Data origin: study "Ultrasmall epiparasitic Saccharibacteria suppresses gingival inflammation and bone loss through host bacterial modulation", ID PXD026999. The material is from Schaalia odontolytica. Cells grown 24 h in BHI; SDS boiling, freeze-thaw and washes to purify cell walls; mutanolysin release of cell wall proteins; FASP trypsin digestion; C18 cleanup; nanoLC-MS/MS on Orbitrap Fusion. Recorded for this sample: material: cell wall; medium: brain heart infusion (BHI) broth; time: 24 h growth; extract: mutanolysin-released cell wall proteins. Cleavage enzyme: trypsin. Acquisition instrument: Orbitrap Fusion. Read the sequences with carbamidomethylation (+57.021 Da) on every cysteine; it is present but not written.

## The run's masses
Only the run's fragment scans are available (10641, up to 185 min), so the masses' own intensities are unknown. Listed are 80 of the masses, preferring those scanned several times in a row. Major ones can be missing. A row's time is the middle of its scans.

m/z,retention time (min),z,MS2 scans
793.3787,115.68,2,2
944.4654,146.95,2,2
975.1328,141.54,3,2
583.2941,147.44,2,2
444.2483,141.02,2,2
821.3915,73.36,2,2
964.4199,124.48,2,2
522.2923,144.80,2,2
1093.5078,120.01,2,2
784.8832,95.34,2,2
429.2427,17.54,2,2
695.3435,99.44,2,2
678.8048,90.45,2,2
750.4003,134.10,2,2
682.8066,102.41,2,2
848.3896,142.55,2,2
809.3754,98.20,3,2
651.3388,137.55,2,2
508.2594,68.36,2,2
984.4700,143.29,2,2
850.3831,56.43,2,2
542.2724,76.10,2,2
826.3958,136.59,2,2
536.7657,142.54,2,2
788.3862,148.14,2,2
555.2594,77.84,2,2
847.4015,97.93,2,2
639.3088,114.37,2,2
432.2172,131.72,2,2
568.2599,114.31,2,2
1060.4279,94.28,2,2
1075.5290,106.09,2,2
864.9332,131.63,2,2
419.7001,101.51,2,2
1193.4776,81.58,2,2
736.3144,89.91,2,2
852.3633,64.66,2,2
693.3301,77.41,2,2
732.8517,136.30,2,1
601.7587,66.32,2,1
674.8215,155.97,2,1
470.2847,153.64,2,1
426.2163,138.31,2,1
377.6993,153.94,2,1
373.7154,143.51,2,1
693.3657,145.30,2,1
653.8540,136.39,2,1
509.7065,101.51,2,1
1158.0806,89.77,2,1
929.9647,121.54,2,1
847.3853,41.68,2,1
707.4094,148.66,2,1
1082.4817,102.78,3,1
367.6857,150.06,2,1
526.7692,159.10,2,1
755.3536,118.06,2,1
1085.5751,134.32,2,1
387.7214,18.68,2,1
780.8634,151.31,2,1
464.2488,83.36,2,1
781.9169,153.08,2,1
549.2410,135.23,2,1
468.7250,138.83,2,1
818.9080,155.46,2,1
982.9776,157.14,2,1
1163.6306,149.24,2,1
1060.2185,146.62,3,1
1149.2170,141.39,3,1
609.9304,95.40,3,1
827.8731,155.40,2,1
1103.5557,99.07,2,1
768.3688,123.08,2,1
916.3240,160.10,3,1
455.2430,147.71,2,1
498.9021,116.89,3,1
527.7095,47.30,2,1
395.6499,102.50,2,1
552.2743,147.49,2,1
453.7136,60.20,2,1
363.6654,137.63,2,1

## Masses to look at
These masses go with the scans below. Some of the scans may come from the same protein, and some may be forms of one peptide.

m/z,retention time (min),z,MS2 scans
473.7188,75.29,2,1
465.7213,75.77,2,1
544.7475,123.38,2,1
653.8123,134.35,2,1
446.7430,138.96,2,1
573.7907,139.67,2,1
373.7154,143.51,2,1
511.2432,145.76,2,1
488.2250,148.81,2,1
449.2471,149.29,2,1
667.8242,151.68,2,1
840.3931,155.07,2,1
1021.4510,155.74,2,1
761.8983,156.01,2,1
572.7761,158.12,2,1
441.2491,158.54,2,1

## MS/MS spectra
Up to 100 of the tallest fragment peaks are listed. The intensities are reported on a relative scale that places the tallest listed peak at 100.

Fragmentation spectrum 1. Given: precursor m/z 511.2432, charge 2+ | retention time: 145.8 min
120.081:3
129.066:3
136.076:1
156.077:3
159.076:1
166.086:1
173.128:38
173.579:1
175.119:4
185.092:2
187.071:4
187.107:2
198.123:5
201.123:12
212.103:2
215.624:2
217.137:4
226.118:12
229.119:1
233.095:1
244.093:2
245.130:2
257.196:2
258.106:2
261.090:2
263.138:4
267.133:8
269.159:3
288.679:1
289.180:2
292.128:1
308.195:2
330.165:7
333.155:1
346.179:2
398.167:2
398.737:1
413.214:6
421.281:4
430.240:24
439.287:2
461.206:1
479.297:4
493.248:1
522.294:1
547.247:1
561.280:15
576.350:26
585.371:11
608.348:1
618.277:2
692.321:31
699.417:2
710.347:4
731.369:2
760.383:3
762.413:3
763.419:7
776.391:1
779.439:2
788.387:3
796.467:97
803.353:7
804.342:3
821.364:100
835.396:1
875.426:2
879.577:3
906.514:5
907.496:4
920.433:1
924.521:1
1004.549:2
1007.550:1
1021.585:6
First choice: TVEMMPSAR
Match probability: 0.99
Source protein: Uncharacterized protein (APY09_09845, A0A0V8RQ85)
Labelled peaks:
y7: 821.36
a2: 173.13
y6: 692.32
y4: 430.24
y5: 561.28
b2: 201.12
b3: 330.17
y7-H2O: 803.35
y4-NH3: 413.21
y1: 175.12
y7-NH3: 804.34
internal EM: 261.09
internal PS: 185.09
y4++: 215.62
internal VE: 229.12
b4: 461.21
internal SA: 159.08
y8: 920.43
internal EM-CO: 233.10

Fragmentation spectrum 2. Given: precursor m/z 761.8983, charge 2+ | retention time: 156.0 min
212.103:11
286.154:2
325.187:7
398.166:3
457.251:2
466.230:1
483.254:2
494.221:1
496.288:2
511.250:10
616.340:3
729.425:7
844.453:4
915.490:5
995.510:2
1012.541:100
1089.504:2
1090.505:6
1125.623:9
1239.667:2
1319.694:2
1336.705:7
First choice: ADPNLPADIAEQLR
Match probability: 0.99
Source protein: Uncharacterized protein (APY09_09845, A0A0V8RQ85)
Labelled peaks:
y9: 1012.54
internal PN: 212.10
b5: 511.25
y10: 1125.62
internal PNL: 325.19
y6: 729.43
b11-NH3: 1090.51
y8: 915.49
y7: 844.45
y5: 616.34
b4: 398.17
y12-NH3: 1319.69
a5: 483.25
y11: 1239.67
y9-NH3: 995.51
b5-NH3: 494.22

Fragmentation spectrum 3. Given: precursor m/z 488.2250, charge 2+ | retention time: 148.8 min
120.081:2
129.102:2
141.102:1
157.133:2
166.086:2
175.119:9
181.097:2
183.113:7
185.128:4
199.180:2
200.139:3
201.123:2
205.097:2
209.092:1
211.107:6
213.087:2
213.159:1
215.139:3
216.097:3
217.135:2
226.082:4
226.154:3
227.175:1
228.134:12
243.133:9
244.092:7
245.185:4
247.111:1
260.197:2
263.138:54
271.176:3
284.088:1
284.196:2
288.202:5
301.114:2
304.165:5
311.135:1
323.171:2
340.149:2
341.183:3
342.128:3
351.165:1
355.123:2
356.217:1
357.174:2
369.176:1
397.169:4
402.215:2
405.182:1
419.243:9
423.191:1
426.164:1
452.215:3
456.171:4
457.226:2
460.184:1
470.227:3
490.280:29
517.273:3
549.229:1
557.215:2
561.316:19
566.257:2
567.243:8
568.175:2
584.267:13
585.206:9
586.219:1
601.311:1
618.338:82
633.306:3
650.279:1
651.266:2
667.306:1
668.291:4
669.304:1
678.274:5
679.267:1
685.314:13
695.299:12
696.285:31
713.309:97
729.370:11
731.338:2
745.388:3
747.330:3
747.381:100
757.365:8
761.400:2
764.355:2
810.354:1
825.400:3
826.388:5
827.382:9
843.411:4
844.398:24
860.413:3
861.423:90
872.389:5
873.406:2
First choice: KPDENEPF
Match probability: 0.98
Source protein: Elongation factor G (fusA, A0A0V8RY34)
Labelled peaks:
b6: 713.31
y2: 263.14
b6-NH3: 696.29
a6: 685.31
b5: 584.27
b6-H2O: 695.30
b5-NH3: 567.24
b7-NH3++: 397.17
internal PDEN: 456.17
b4: 470.23
b2: 226.15
internal PDE: 342.13
b3: 341.18
b4-H2O: 452.22
b5-H2O: 566.26
b3-H2O: 323.17
y1: 166.09
immonium F: 120.08
b7: 810.35

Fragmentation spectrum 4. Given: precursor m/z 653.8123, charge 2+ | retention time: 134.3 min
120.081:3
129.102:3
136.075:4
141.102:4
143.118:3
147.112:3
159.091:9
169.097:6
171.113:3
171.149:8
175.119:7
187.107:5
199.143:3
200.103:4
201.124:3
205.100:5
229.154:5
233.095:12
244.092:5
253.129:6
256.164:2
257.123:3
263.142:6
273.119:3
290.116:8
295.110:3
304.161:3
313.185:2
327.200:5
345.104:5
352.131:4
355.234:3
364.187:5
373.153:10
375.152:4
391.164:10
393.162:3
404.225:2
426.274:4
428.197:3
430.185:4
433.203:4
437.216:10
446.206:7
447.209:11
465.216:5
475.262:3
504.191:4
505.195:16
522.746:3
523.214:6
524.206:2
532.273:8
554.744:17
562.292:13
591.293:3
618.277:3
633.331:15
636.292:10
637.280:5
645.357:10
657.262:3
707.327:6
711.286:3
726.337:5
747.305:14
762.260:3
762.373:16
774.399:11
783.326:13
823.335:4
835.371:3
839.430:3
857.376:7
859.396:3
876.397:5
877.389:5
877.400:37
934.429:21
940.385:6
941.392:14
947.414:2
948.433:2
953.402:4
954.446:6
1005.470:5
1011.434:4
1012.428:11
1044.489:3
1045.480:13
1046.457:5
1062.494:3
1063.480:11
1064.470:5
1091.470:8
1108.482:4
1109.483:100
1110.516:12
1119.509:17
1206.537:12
First choice: VSGGACEIVEER via the M+1 peak
Match probability: 0.99
Source protein: Haloacid dehalogenase (APY09_02325, A0A0V8RYQ2)
Labelled peaks:
y7: 934.43
y10: 1119.51
y11: 1206.54
y6: 774.40
y5: 645.36
y4: 532.27
y1: 175.12
b2-H2O: 169.10
b2: 187.11
y8: 1005.47
y3: 433.20
y9-H2O++: 522.75
y9: 1062.49
y2: 304.16

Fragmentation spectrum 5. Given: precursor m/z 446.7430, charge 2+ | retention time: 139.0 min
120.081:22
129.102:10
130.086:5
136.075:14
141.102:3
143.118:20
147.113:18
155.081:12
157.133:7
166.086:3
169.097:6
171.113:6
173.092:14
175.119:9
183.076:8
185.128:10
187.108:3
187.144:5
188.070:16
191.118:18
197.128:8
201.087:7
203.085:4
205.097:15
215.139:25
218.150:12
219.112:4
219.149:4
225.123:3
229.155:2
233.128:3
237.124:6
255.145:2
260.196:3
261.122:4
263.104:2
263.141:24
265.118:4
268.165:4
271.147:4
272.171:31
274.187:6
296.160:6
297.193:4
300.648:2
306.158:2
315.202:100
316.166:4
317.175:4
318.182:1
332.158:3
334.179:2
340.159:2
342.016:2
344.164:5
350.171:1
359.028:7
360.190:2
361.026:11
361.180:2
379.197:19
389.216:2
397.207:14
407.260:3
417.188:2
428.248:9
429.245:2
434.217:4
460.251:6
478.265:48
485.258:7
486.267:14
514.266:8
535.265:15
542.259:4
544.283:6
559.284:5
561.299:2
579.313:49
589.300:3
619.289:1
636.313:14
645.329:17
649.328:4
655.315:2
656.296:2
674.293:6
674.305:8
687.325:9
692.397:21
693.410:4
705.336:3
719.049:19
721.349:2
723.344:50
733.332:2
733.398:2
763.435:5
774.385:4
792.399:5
First choice: EALTYPAK
Match probability: 0.99
Source protein: Elongation factor G (fusA, A0A0V8RY34)
Labelled peaks:
y3: 315.20
y5: 579.31
y4: 478.27
y6: 692.40
y1: 147.11
b4-H2O: 397.21
a2: 173.09
immonium Y: 136.08
y2: 218.15
y1-H2O: 129.10
b2-H2O: 183.08
b2: 201.09
b3-H2O: 296.16
y7: 763.44
y1-NH3: 130.09
y3-H2O: 297.19
internal YPA: 332.16
y5-H2O: 561.30

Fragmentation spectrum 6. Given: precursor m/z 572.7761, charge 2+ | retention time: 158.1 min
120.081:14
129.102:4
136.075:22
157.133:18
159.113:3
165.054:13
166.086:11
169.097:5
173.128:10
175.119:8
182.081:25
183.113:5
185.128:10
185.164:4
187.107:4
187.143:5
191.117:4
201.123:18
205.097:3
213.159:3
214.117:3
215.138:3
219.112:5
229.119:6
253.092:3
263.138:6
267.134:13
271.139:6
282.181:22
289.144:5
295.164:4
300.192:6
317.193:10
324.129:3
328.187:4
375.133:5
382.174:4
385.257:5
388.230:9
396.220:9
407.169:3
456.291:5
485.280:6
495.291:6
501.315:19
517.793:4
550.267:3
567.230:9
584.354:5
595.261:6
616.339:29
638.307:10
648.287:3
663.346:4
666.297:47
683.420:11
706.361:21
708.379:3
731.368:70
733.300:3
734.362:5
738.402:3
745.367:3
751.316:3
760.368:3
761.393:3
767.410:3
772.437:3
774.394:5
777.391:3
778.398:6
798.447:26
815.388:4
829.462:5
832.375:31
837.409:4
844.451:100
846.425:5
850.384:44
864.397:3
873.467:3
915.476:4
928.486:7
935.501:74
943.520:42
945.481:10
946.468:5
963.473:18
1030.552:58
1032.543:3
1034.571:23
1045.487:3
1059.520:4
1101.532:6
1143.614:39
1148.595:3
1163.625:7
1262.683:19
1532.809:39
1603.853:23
First choice: VGWDHAPSIY
Match probability: 0.99
Source protein: Uncharacterized protein (APY09_09845, A0A0V8RQ85)
Labelled peaks:
b6: 666.30
b8: 850.38
b8-H2O: 832.38
y1: 182.08
immonium Y: 136.08
b9: 963.47
a6: 638.31
b5: 595.26
y2: 295.16
b7++: 382.17
a2: 129.10
b6-H2O: 648.29

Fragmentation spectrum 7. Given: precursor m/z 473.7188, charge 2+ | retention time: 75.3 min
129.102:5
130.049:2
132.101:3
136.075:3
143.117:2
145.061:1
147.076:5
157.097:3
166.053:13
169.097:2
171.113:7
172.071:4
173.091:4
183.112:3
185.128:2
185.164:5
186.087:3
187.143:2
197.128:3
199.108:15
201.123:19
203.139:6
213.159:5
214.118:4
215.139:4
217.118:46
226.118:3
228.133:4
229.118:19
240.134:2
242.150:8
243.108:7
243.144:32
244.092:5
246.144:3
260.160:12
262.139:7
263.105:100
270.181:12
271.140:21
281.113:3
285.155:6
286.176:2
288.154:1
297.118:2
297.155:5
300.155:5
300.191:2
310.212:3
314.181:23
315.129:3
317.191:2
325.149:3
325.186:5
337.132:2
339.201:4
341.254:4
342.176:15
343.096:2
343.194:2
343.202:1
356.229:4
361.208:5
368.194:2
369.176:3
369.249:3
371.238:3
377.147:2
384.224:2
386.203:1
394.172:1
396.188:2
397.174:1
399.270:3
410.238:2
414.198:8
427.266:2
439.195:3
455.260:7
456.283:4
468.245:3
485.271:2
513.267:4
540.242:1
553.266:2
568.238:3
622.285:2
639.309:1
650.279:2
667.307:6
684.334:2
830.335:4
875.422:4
First choice: VEANVGNPM[Oxidation]
Match probability: 0.99
Source protein: Elongation factor G (fusA, A0A0V8RY34)
Labelled peaks:
y2: 263.11
internal NVG: 271.14
a2: 201.12
b2: 229.12
y2-CH4SO: 199.11
internal ANVG: 342.18
y1: 166.05
b4: 414.20
b7-NH3: 667.31
internal ANV: 285.16
b3: 300.16
b5: 513.27
y8-NH3: 830.34
internal EAN: 315.13
b7: 684.33
b6-NH3: 553.27
internal EAN-H2O: 297.12
b4-H2O: 396.19
internal VGNP: 368.19
y3: 377.15
a5: 485.27
a4: 386.20
b4-NH3: 397.17

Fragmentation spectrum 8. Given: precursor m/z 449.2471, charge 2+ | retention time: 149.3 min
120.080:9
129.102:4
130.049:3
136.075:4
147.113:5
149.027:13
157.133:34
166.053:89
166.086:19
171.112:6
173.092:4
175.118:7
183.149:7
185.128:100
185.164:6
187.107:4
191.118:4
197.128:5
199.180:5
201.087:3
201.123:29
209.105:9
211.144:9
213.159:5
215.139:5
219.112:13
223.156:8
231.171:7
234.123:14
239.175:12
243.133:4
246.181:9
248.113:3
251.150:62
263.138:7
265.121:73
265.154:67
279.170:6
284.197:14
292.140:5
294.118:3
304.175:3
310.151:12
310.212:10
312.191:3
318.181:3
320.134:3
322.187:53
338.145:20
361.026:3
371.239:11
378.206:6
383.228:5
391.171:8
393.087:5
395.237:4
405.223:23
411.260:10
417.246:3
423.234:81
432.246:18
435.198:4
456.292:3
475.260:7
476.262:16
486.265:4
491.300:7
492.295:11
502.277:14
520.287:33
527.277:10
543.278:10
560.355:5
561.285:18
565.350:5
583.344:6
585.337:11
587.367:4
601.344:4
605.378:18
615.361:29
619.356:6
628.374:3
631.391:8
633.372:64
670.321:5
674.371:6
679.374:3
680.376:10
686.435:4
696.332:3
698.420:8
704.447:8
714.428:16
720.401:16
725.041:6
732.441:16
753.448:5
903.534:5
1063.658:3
First choice: LHATPIVM[Oxidation]
Match probability: 0.99
Source protein: Elongation factor G (fusA, A0A0V8RY34)
Labelled peaks:
y1: 166.05
b4: 423.23
y2: 265.12
b6: 633.37
b2: 251.15
b3: 322.19
b5: 520.29
b6-H2O: 615.36
y2-CH4SO: 201.12
b4-H2O: 405.22
a6: 605.38
y7-CH4SO: 720.40
b7-H2O: 714.43
b7: 732.44
b5-H2O: 502.28
internal HAT: 310.15
a5: 492.30
internal PIV: 310.21
y4-CH4SO: 411.26
internal HA: 209.11
internal PI: 211.14
a2: 223.16
a7: 704.45
internal PI-CO: 183.15
y4: 475.26
y3: 378.21
internal IV-CO: 185.16
y6-CH4SO: 583.34
internal ATPI: 383.23
internal IV: 213.16
internal HAT-H2O: 292.14
internal AT: 173.09
a4: 395.24
internal TPI: 312.19
b3-H2O: 304.18
precursor-CH4SO++: 417.25

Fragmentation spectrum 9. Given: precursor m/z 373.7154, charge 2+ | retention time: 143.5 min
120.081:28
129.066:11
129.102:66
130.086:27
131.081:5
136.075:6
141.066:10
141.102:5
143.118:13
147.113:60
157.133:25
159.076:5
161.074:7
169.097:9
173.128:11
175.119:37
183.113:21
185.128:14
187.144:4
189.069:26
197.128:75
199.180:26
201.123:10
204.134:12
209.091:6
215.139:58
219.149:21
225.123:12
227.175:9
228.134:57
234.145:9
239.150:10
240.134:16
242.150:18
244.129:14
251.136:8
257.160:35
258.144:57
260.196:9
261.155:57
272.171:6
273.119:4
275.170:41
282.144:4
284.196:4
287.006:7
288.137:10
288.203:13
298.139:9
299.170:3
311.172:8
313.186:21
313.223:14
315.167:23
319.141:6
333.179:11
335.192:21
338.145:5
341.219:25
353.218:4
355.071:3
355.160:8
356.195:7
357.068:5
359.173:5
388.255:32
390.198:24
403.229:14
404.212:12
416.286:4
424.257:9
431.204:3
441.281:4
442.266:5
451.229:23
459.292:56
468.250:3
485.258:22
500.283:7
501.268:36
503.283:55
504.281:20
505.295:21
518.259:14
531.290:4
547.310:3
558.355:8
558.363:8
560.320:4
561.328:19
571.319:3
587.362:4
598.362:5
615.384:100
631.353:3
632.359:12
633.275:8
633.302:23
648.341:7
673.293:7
First choice: MGVAIQK
Match probability: 0.99
Source protein: Elongation factor G (fusA, A0A0V8RY34)
Labelled peaks:
y6: 615.38
y1-H2O: 129.10
y1: 147.11
y2-NH3: 258.14
internal GVA: 228.13
y4: 459.29
y2: 275.17
y2-H2O: 257.16
y3: 388.26
y1-NH3: 130.09
b2: 189.07
internal GVAI: 341.22
internal AIQ: 313.19
b3: 288.14
y5: 558.36
a2: 161.07
y4-NH3: 442.27
b4: 359.17
y4-H2O: 441.28
internal VAI: 284.20

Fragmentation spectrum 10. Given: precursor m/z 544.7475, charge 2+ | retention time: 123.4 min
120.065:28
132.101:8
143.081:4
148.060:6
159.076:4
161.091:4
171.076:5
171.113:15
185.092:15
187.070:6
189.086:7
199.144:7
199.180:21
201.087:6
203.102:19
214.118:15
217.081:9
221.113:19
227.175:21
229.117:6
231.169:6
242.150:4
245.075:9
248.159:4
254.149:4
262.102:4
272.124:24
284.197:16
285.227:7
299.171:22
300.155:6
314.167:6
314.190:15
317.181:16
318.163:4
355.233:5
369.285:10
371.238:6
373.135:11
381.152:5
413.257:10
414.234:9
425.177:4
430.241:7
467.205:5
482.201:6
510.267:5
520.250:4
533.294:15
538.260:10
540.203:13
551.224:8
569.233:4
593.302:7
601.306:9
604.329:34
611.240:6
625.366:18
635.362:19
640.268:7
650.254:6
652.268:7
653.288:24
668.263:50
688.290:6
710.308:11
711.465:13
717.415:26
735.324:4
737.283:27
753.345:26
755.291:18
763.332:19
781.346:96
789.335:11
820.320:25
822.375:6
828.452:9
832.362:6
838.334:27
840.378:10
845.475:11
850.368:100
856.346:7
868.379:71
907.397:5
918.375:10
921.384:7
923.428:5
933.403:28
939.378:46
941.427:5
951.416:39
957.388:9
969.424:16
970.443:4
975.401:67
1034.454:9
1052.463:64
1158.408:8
First choice: IGETHDGASTT
Match probability: 0.50
Close rivals: LGETHDGASTT (confidence 0.50)
I/L variants: identical fragment masses.
Source protein: Elongation factor G (fusA, A0A0V8RY34)
Labelled peaks for the first candidate:
b9-H2O: 850.37
b8: 781.35
b9: 868.38
y10: 975.40
b10-H2O: 951.42
y1: 120.07
b6: 653.29
b8-H2O: 763.33
y2: 221.11
y2-H2O: 203.10
b10: 969.42
b2: 171.11
y8: 789.34
b7: 710.31
y9: 918.38
b5: 538.26
a9: 840.38
y10-H2O: 957.39
y7: 688.29
b3: 300.16
a5: 510.27
internal HDGA: 381.15
a10: 941.43
internal GETH: 425.18
b5-H2O: 520.25

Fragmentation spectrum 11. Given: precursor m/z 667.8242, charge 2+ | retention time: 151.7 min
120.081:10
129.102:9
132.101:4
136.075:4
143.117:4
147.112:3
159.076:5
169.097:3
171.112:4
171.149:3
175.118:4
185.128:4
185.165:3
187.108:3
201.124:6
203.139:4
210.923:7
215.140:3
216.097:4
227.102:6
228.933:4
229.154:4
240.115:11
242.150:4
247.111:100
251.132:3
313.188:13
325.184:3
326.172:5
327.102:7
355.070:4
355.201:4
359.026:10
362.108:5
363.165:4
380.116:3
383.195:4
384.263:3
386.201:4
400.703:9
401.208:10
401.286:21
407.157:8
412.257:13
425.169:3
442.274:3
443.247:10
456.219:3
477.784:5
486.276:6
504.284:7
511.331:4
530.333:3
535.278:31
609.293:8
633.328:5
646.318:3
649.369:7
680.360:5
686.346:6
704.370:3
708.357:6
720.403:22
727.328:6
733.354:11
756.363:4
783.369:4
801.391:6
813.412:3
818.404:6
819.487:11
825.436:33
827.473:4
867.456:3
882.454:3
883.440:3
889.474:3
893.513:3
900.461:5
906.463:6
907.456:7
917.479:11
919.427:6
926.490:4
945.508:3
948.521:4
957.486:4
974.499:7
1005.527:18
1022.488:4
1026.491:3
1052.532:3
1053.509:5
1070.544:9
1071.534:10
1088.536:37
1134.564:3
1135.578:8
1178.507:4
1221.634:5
First choice: EFKVEANVGNPM
Match probability: 0.99
Source protein: Elongation factor G (fusA, A0A0V8RY34)
Labelled peaks:
y2: 247.11
b10: 1088.54
b8: 917.48
immonium F: 120.08
b10-H2O: 1070.54
b7-H2O++: 400.70
b4: 504.28
b9: 974.50
b7-NH3: 801.39
b7: 818.40
b4-H2O: 486.28
b6-H2O: 686.35
b5: 633.33
b8-NH3: 900.46
b9-NH3: 957.49
b6: 704.37

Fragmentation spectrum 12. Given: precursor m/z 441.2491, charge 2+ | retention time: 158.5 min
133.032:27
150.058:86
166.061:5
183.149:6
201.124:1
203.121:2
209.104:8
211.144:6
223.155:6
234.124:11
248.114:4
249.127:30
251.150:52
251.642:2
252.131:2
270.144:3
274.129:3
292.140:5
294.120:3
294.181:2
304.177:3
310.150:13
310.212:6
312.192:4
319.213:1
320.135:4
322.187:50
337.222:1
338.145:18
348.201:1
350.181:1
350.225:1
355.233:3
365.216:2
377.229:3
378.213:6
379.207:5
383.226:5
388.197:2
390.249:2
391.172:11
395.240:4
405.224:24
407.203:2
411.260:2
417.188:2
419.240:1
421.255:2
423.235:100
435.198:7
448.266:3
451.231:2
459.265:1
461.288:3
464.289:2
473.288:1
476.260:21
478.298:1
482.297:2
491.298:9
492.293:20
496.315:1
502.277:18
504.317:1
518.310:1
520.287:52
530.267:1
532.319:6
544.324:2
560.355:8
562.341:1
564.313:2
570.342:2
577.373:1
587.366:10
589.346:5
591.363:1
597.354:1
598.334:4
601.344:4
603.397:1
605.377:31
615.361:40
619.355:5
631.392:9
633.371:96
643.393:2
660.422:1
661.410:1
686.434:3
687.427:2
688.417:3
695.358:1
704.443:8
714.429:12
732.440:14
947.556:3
Against scan 8, the neutral mass is about 16.00 Da lighter. Shared peaks include scan 8's b2, b3, b4, b5, b6 and b7. Shifted by that mass: scan 8's y1 to 150.06, y2 to 249.13, y4 to 459.27.
First choice: LHATPIVM
Match probability: 0.99
Source protein: Elongation factor G (fusA, A0A0V8RY34)
Labelled peaks:
b4: 423.24
b6: 633.37
y1: 150.06
b2: 251.15
b5: 520.29
b3: 322.19
b6-H2O: 615.36
a6: 605.38
y2: 249.13
b4-H2O: 405.22
a5: 492.29
b5-H2O: 502.28
b7: 732.44
internal HAT: 310.15
b7-H2O: 714.43
internal HA: 209.10
a7: 704.44
internal PIV: 310.21
internal PI-CO: 183.15
internal PI: 211.14
a2: 223.16
internal HAT-H2O: 292.14
internal ATPI: 383.23
a4: 395.24
internal TPI: 312.19
internal ATP: 270.14
b3-H2O: 304.18
internal TPI-H2O: 294.18
b5-H2O++: 251.64
internal TPIV: 411.26
internal HATP: 407.20
y4: 459.27

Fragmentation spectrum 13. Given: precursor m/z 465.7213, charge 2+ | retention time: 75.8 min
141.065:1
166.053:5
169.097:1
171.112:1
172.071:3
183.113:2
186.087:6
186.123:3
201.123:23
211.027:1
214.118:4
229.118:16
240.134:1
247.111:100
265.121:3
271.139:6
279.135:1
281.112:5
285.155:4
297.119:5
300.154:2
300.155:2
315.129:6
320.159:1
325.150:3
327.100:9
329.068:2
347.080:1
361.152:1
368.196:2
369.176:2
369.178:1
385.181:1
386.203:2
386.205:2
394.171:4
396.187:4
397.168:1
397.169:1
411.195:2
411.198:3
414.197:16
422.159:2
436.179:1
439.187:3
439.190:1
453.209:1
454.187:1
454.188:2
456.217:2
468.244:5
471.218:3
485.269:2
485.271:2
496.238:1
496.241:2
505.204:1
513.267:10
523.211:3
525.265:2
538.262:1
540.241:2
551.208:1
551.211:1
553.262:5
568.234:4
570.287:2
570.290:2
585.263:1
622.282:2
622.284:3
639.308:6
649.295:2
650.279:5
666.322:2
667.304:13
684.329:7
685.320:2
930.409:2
Against scan 7, the neutral mass is about 16.00 Da lighter. Shared peaks include scan 7's b2, b3, b4, b5 and b7. Moved by the same mass: that scan's y2 to 247.11, y3 to 361.15.
First choice: VEANVGNPM
Match probability: 0.99
Source protein: Elongation factor G (fusA, A0A0V8RY34)
Labelled peaks:
y2: 247.11
a2: 201.12
b2: 229.12
b4: 414.20
b7-NH3: 667.30
b5: 513.27
b7: 684.33
internal NVG: 271.14
internal EAN: 315.13
internal AN: 186.09
b6-NH3: 553.26
internal EAN-H2O: 297.12
internal ANV: 285.16
b4-H2O: 396.19
internal NV: 214.12
internal NV-CO: 186.12
internal GN: 172.07
a5: 485.27
b3: 300.16
a4: 386.20
b6: 570.29
b7-H2O: 666.32
b5-NH3: 496.24
y3: 361.15
b4-NH3: 397.17
internal NVGN: 385.18

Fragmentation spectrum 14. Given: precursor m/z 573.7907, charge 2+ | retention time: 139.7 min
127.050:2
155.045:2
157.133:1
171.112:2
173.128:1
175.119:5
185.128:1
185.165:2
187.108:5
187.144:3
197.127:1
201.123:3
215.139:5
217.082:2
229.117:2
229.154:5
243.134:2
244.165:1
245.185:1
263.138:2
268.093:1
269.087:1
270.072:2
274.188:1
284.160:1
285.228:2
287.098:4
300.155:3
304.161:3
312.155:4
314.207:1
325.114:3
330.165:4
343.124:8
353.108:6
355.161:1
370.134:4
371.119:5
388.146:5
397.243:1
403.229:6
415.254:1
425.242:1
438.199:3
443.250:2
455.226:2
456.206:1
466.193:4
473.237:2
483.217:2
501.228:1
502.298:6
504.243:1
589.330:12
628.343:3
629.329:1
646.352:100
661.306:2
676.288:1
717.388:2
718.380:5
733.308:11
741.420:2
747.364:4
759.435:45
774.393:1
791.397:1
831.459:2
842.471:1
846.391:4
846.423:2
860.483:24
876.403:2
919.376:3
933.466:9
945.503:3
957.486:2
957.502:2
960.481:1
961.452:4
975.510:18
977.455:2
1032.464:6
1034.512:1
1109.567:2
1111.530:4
First choice: GNDTLGSVVER
Match probability: 0.99
Source protein: Elongation factor G (fusA, A0A0V8RY34)
Labelled peaks:
y6: 646.35
y7: 759.44
y8: 860.48
y9: 975.51
y5: 589.33
y3: 403.23
y4: 502.30
b4: 388.15
y1: 175.12
b4-NH3: 371.12
internal SV: 187.11
internal TL: 215.14
b4-H2O: 370.13
internal DTL: 330.17
b3: 287.10
internal DTL-H2O: 312.16
internal TL-CO: 187.14
internal VE-CO: 201.12
y6-H2O: 628.34
y2: 304.16
b5-H2O: 483.22
internal DT: 217.08
b3-NH3: 270.07
internal LG: 171.11
internal VE: 229.12
b2-NH3: 155.05
y9-H2O: 957.50
y7-H2O: 741.42
a5: 473.24
y6-NH3: 629.33
y8-H2O: 842.47
b3-H2O: 269.09
b5: 501.23
internal TL-H2O: 197.13

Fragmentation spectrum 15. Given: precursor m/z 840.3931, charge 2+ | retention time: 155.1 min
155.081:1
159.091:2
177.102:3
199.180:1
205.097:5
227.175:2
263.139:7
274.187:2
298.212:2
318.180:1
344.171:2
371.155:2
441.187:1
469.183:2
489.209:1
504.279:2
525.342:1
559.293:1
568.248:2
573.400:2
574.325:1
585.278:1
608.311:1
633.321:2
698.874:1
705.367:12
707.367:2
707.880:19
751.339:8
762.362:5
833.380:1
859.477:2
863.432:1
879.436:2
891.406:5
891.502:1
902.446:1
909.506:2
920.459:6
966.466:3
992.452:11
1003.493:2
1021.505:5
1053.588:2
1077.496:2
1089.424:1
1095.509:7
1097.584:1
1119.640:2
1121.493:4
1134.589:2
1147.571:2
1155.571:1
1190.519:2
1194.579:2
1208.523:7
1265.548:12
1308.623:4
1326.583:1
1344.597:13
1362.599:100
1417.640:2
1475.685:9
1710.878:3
First choice: GFLPGSETEEETEVR
Match probability: 0.99
Source protein: Elongation factor G (fusA, A0A0V8RY34)
Labelled peaks:
y12: 1362.60
y12-H2O: 1344.60
y11: 1265.55
y8: 992.45
y13: 1475.69
y10: 1208.52
y6: 762.36
y7: 891.41
b2: 205.10
y9: 1121.49
a2: 177.10
y5: 633.32
y2: 274.19
internal PGSE: 371.16
y4: 504.28
y10-H2O: 1190.52
b6: 559.29
internal PG: 155.08
b3: 318.18

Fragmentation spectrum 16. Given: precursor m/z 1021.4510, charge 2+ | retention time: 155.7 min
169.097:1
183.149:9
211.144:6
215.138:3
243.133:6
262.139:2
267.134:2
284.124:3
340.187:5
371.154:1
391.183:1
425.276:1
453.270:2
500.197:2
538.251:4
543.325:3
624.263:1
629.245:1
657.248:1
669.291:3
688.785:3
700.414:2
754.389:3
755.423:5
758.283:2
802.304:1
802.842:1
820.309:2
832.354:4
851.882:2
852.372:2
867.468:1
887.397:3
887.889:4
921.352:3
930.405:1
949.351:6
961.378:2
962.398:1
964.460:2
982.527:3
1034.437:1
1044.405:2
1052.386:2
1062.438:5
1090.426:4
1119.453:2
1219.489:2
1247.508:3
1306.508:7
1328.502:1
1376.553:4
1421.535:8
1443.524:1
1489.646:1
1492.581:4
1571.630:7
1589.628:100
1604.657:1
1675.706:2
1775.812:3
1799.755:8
First choice: LEPLPADSEEEYMFEDK
Match probability: 0.99
Source protein: Elongation factor G (fusA, A0A0V8RY34)
Labelled peaks:
y13: 1589.63
internal PL-CO: 183.15
y11: 1421.54
y15: 1799.76
y10: 1306.51
y13-H2O: 1571.63
internal PL: 211.14
b2: 243.13
b3: 340.19
y12: 1492.58
y6: 832.35
y8: 1090.43
y4: 538.25
internal PAD: 284.12
a2: 215.14
y5: 669.29
y2: 262.14
y9: 1219.49
b4: 453.27
internal PADSE: 500.20
internal PA: 169.10
y3: 391.18
a4: 425.28
internal PADS: 371.15

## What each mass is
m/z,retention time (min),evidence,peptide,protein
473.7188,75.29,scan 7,VEANVGNPM[Oxidation],fusA
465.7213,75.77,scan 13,VEANVGNPM,fusA
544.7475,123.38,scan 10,IGETHDGASTT (I or L uncertain),fusA
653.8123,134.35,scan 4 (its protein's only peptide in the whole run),VSGGACEIVEER via the M+1 peak,Haloacid dehalogenase (A0A0V8RYQ2) (rests on one peptide)
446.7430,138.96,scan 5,EALTYPAK,fusA
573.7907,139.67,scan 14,GNDTLGSVVER,fusA
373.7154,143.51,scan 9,MGVAIQK,fusA
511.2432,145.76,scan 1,TVEMMPSAR,Uncharacterized protein (A0A0V8RQ85)
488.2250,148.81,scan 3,KPDENEPF,fusA
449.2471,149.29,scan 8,LHATPIVM[Oxidation],fusA
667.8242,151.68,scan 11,EFKVEANVGNPM,fusA
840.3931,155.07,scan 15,GFLPGSETEEETEVR,fusA
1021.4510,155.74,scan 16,LEPLPADSEEEYMFEDK,fusA
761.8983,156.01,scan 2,ADPNLPADIAEQLR,Uncharacterized protein (A0A0V8RQ85)
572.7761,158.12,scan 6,VGWDHAPSIY,Uncharacterized protein (A0A0V8RQ85)
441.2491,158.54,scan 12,LHATPIVM,fusA

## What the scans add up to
- Scans 1, 2 and 6: 3 peptides of Uncharacterized protein (APY09_09845, A0A0V8RQ85). These scans cover residues 2-10, 28-37 and 47-60 of its 189 residues.
- Scans 3, 5, 7, 8, 9, 10, 11, 12, 13, 14, 15 and 16: 10 peptides of Elongation factor G (fusA, A0A0V8RY34). These scans cover residues 42-52, 157-164, 184-191, 195-205, 298-320, 434-440, 479-490 and 525-541 of its 707 residues.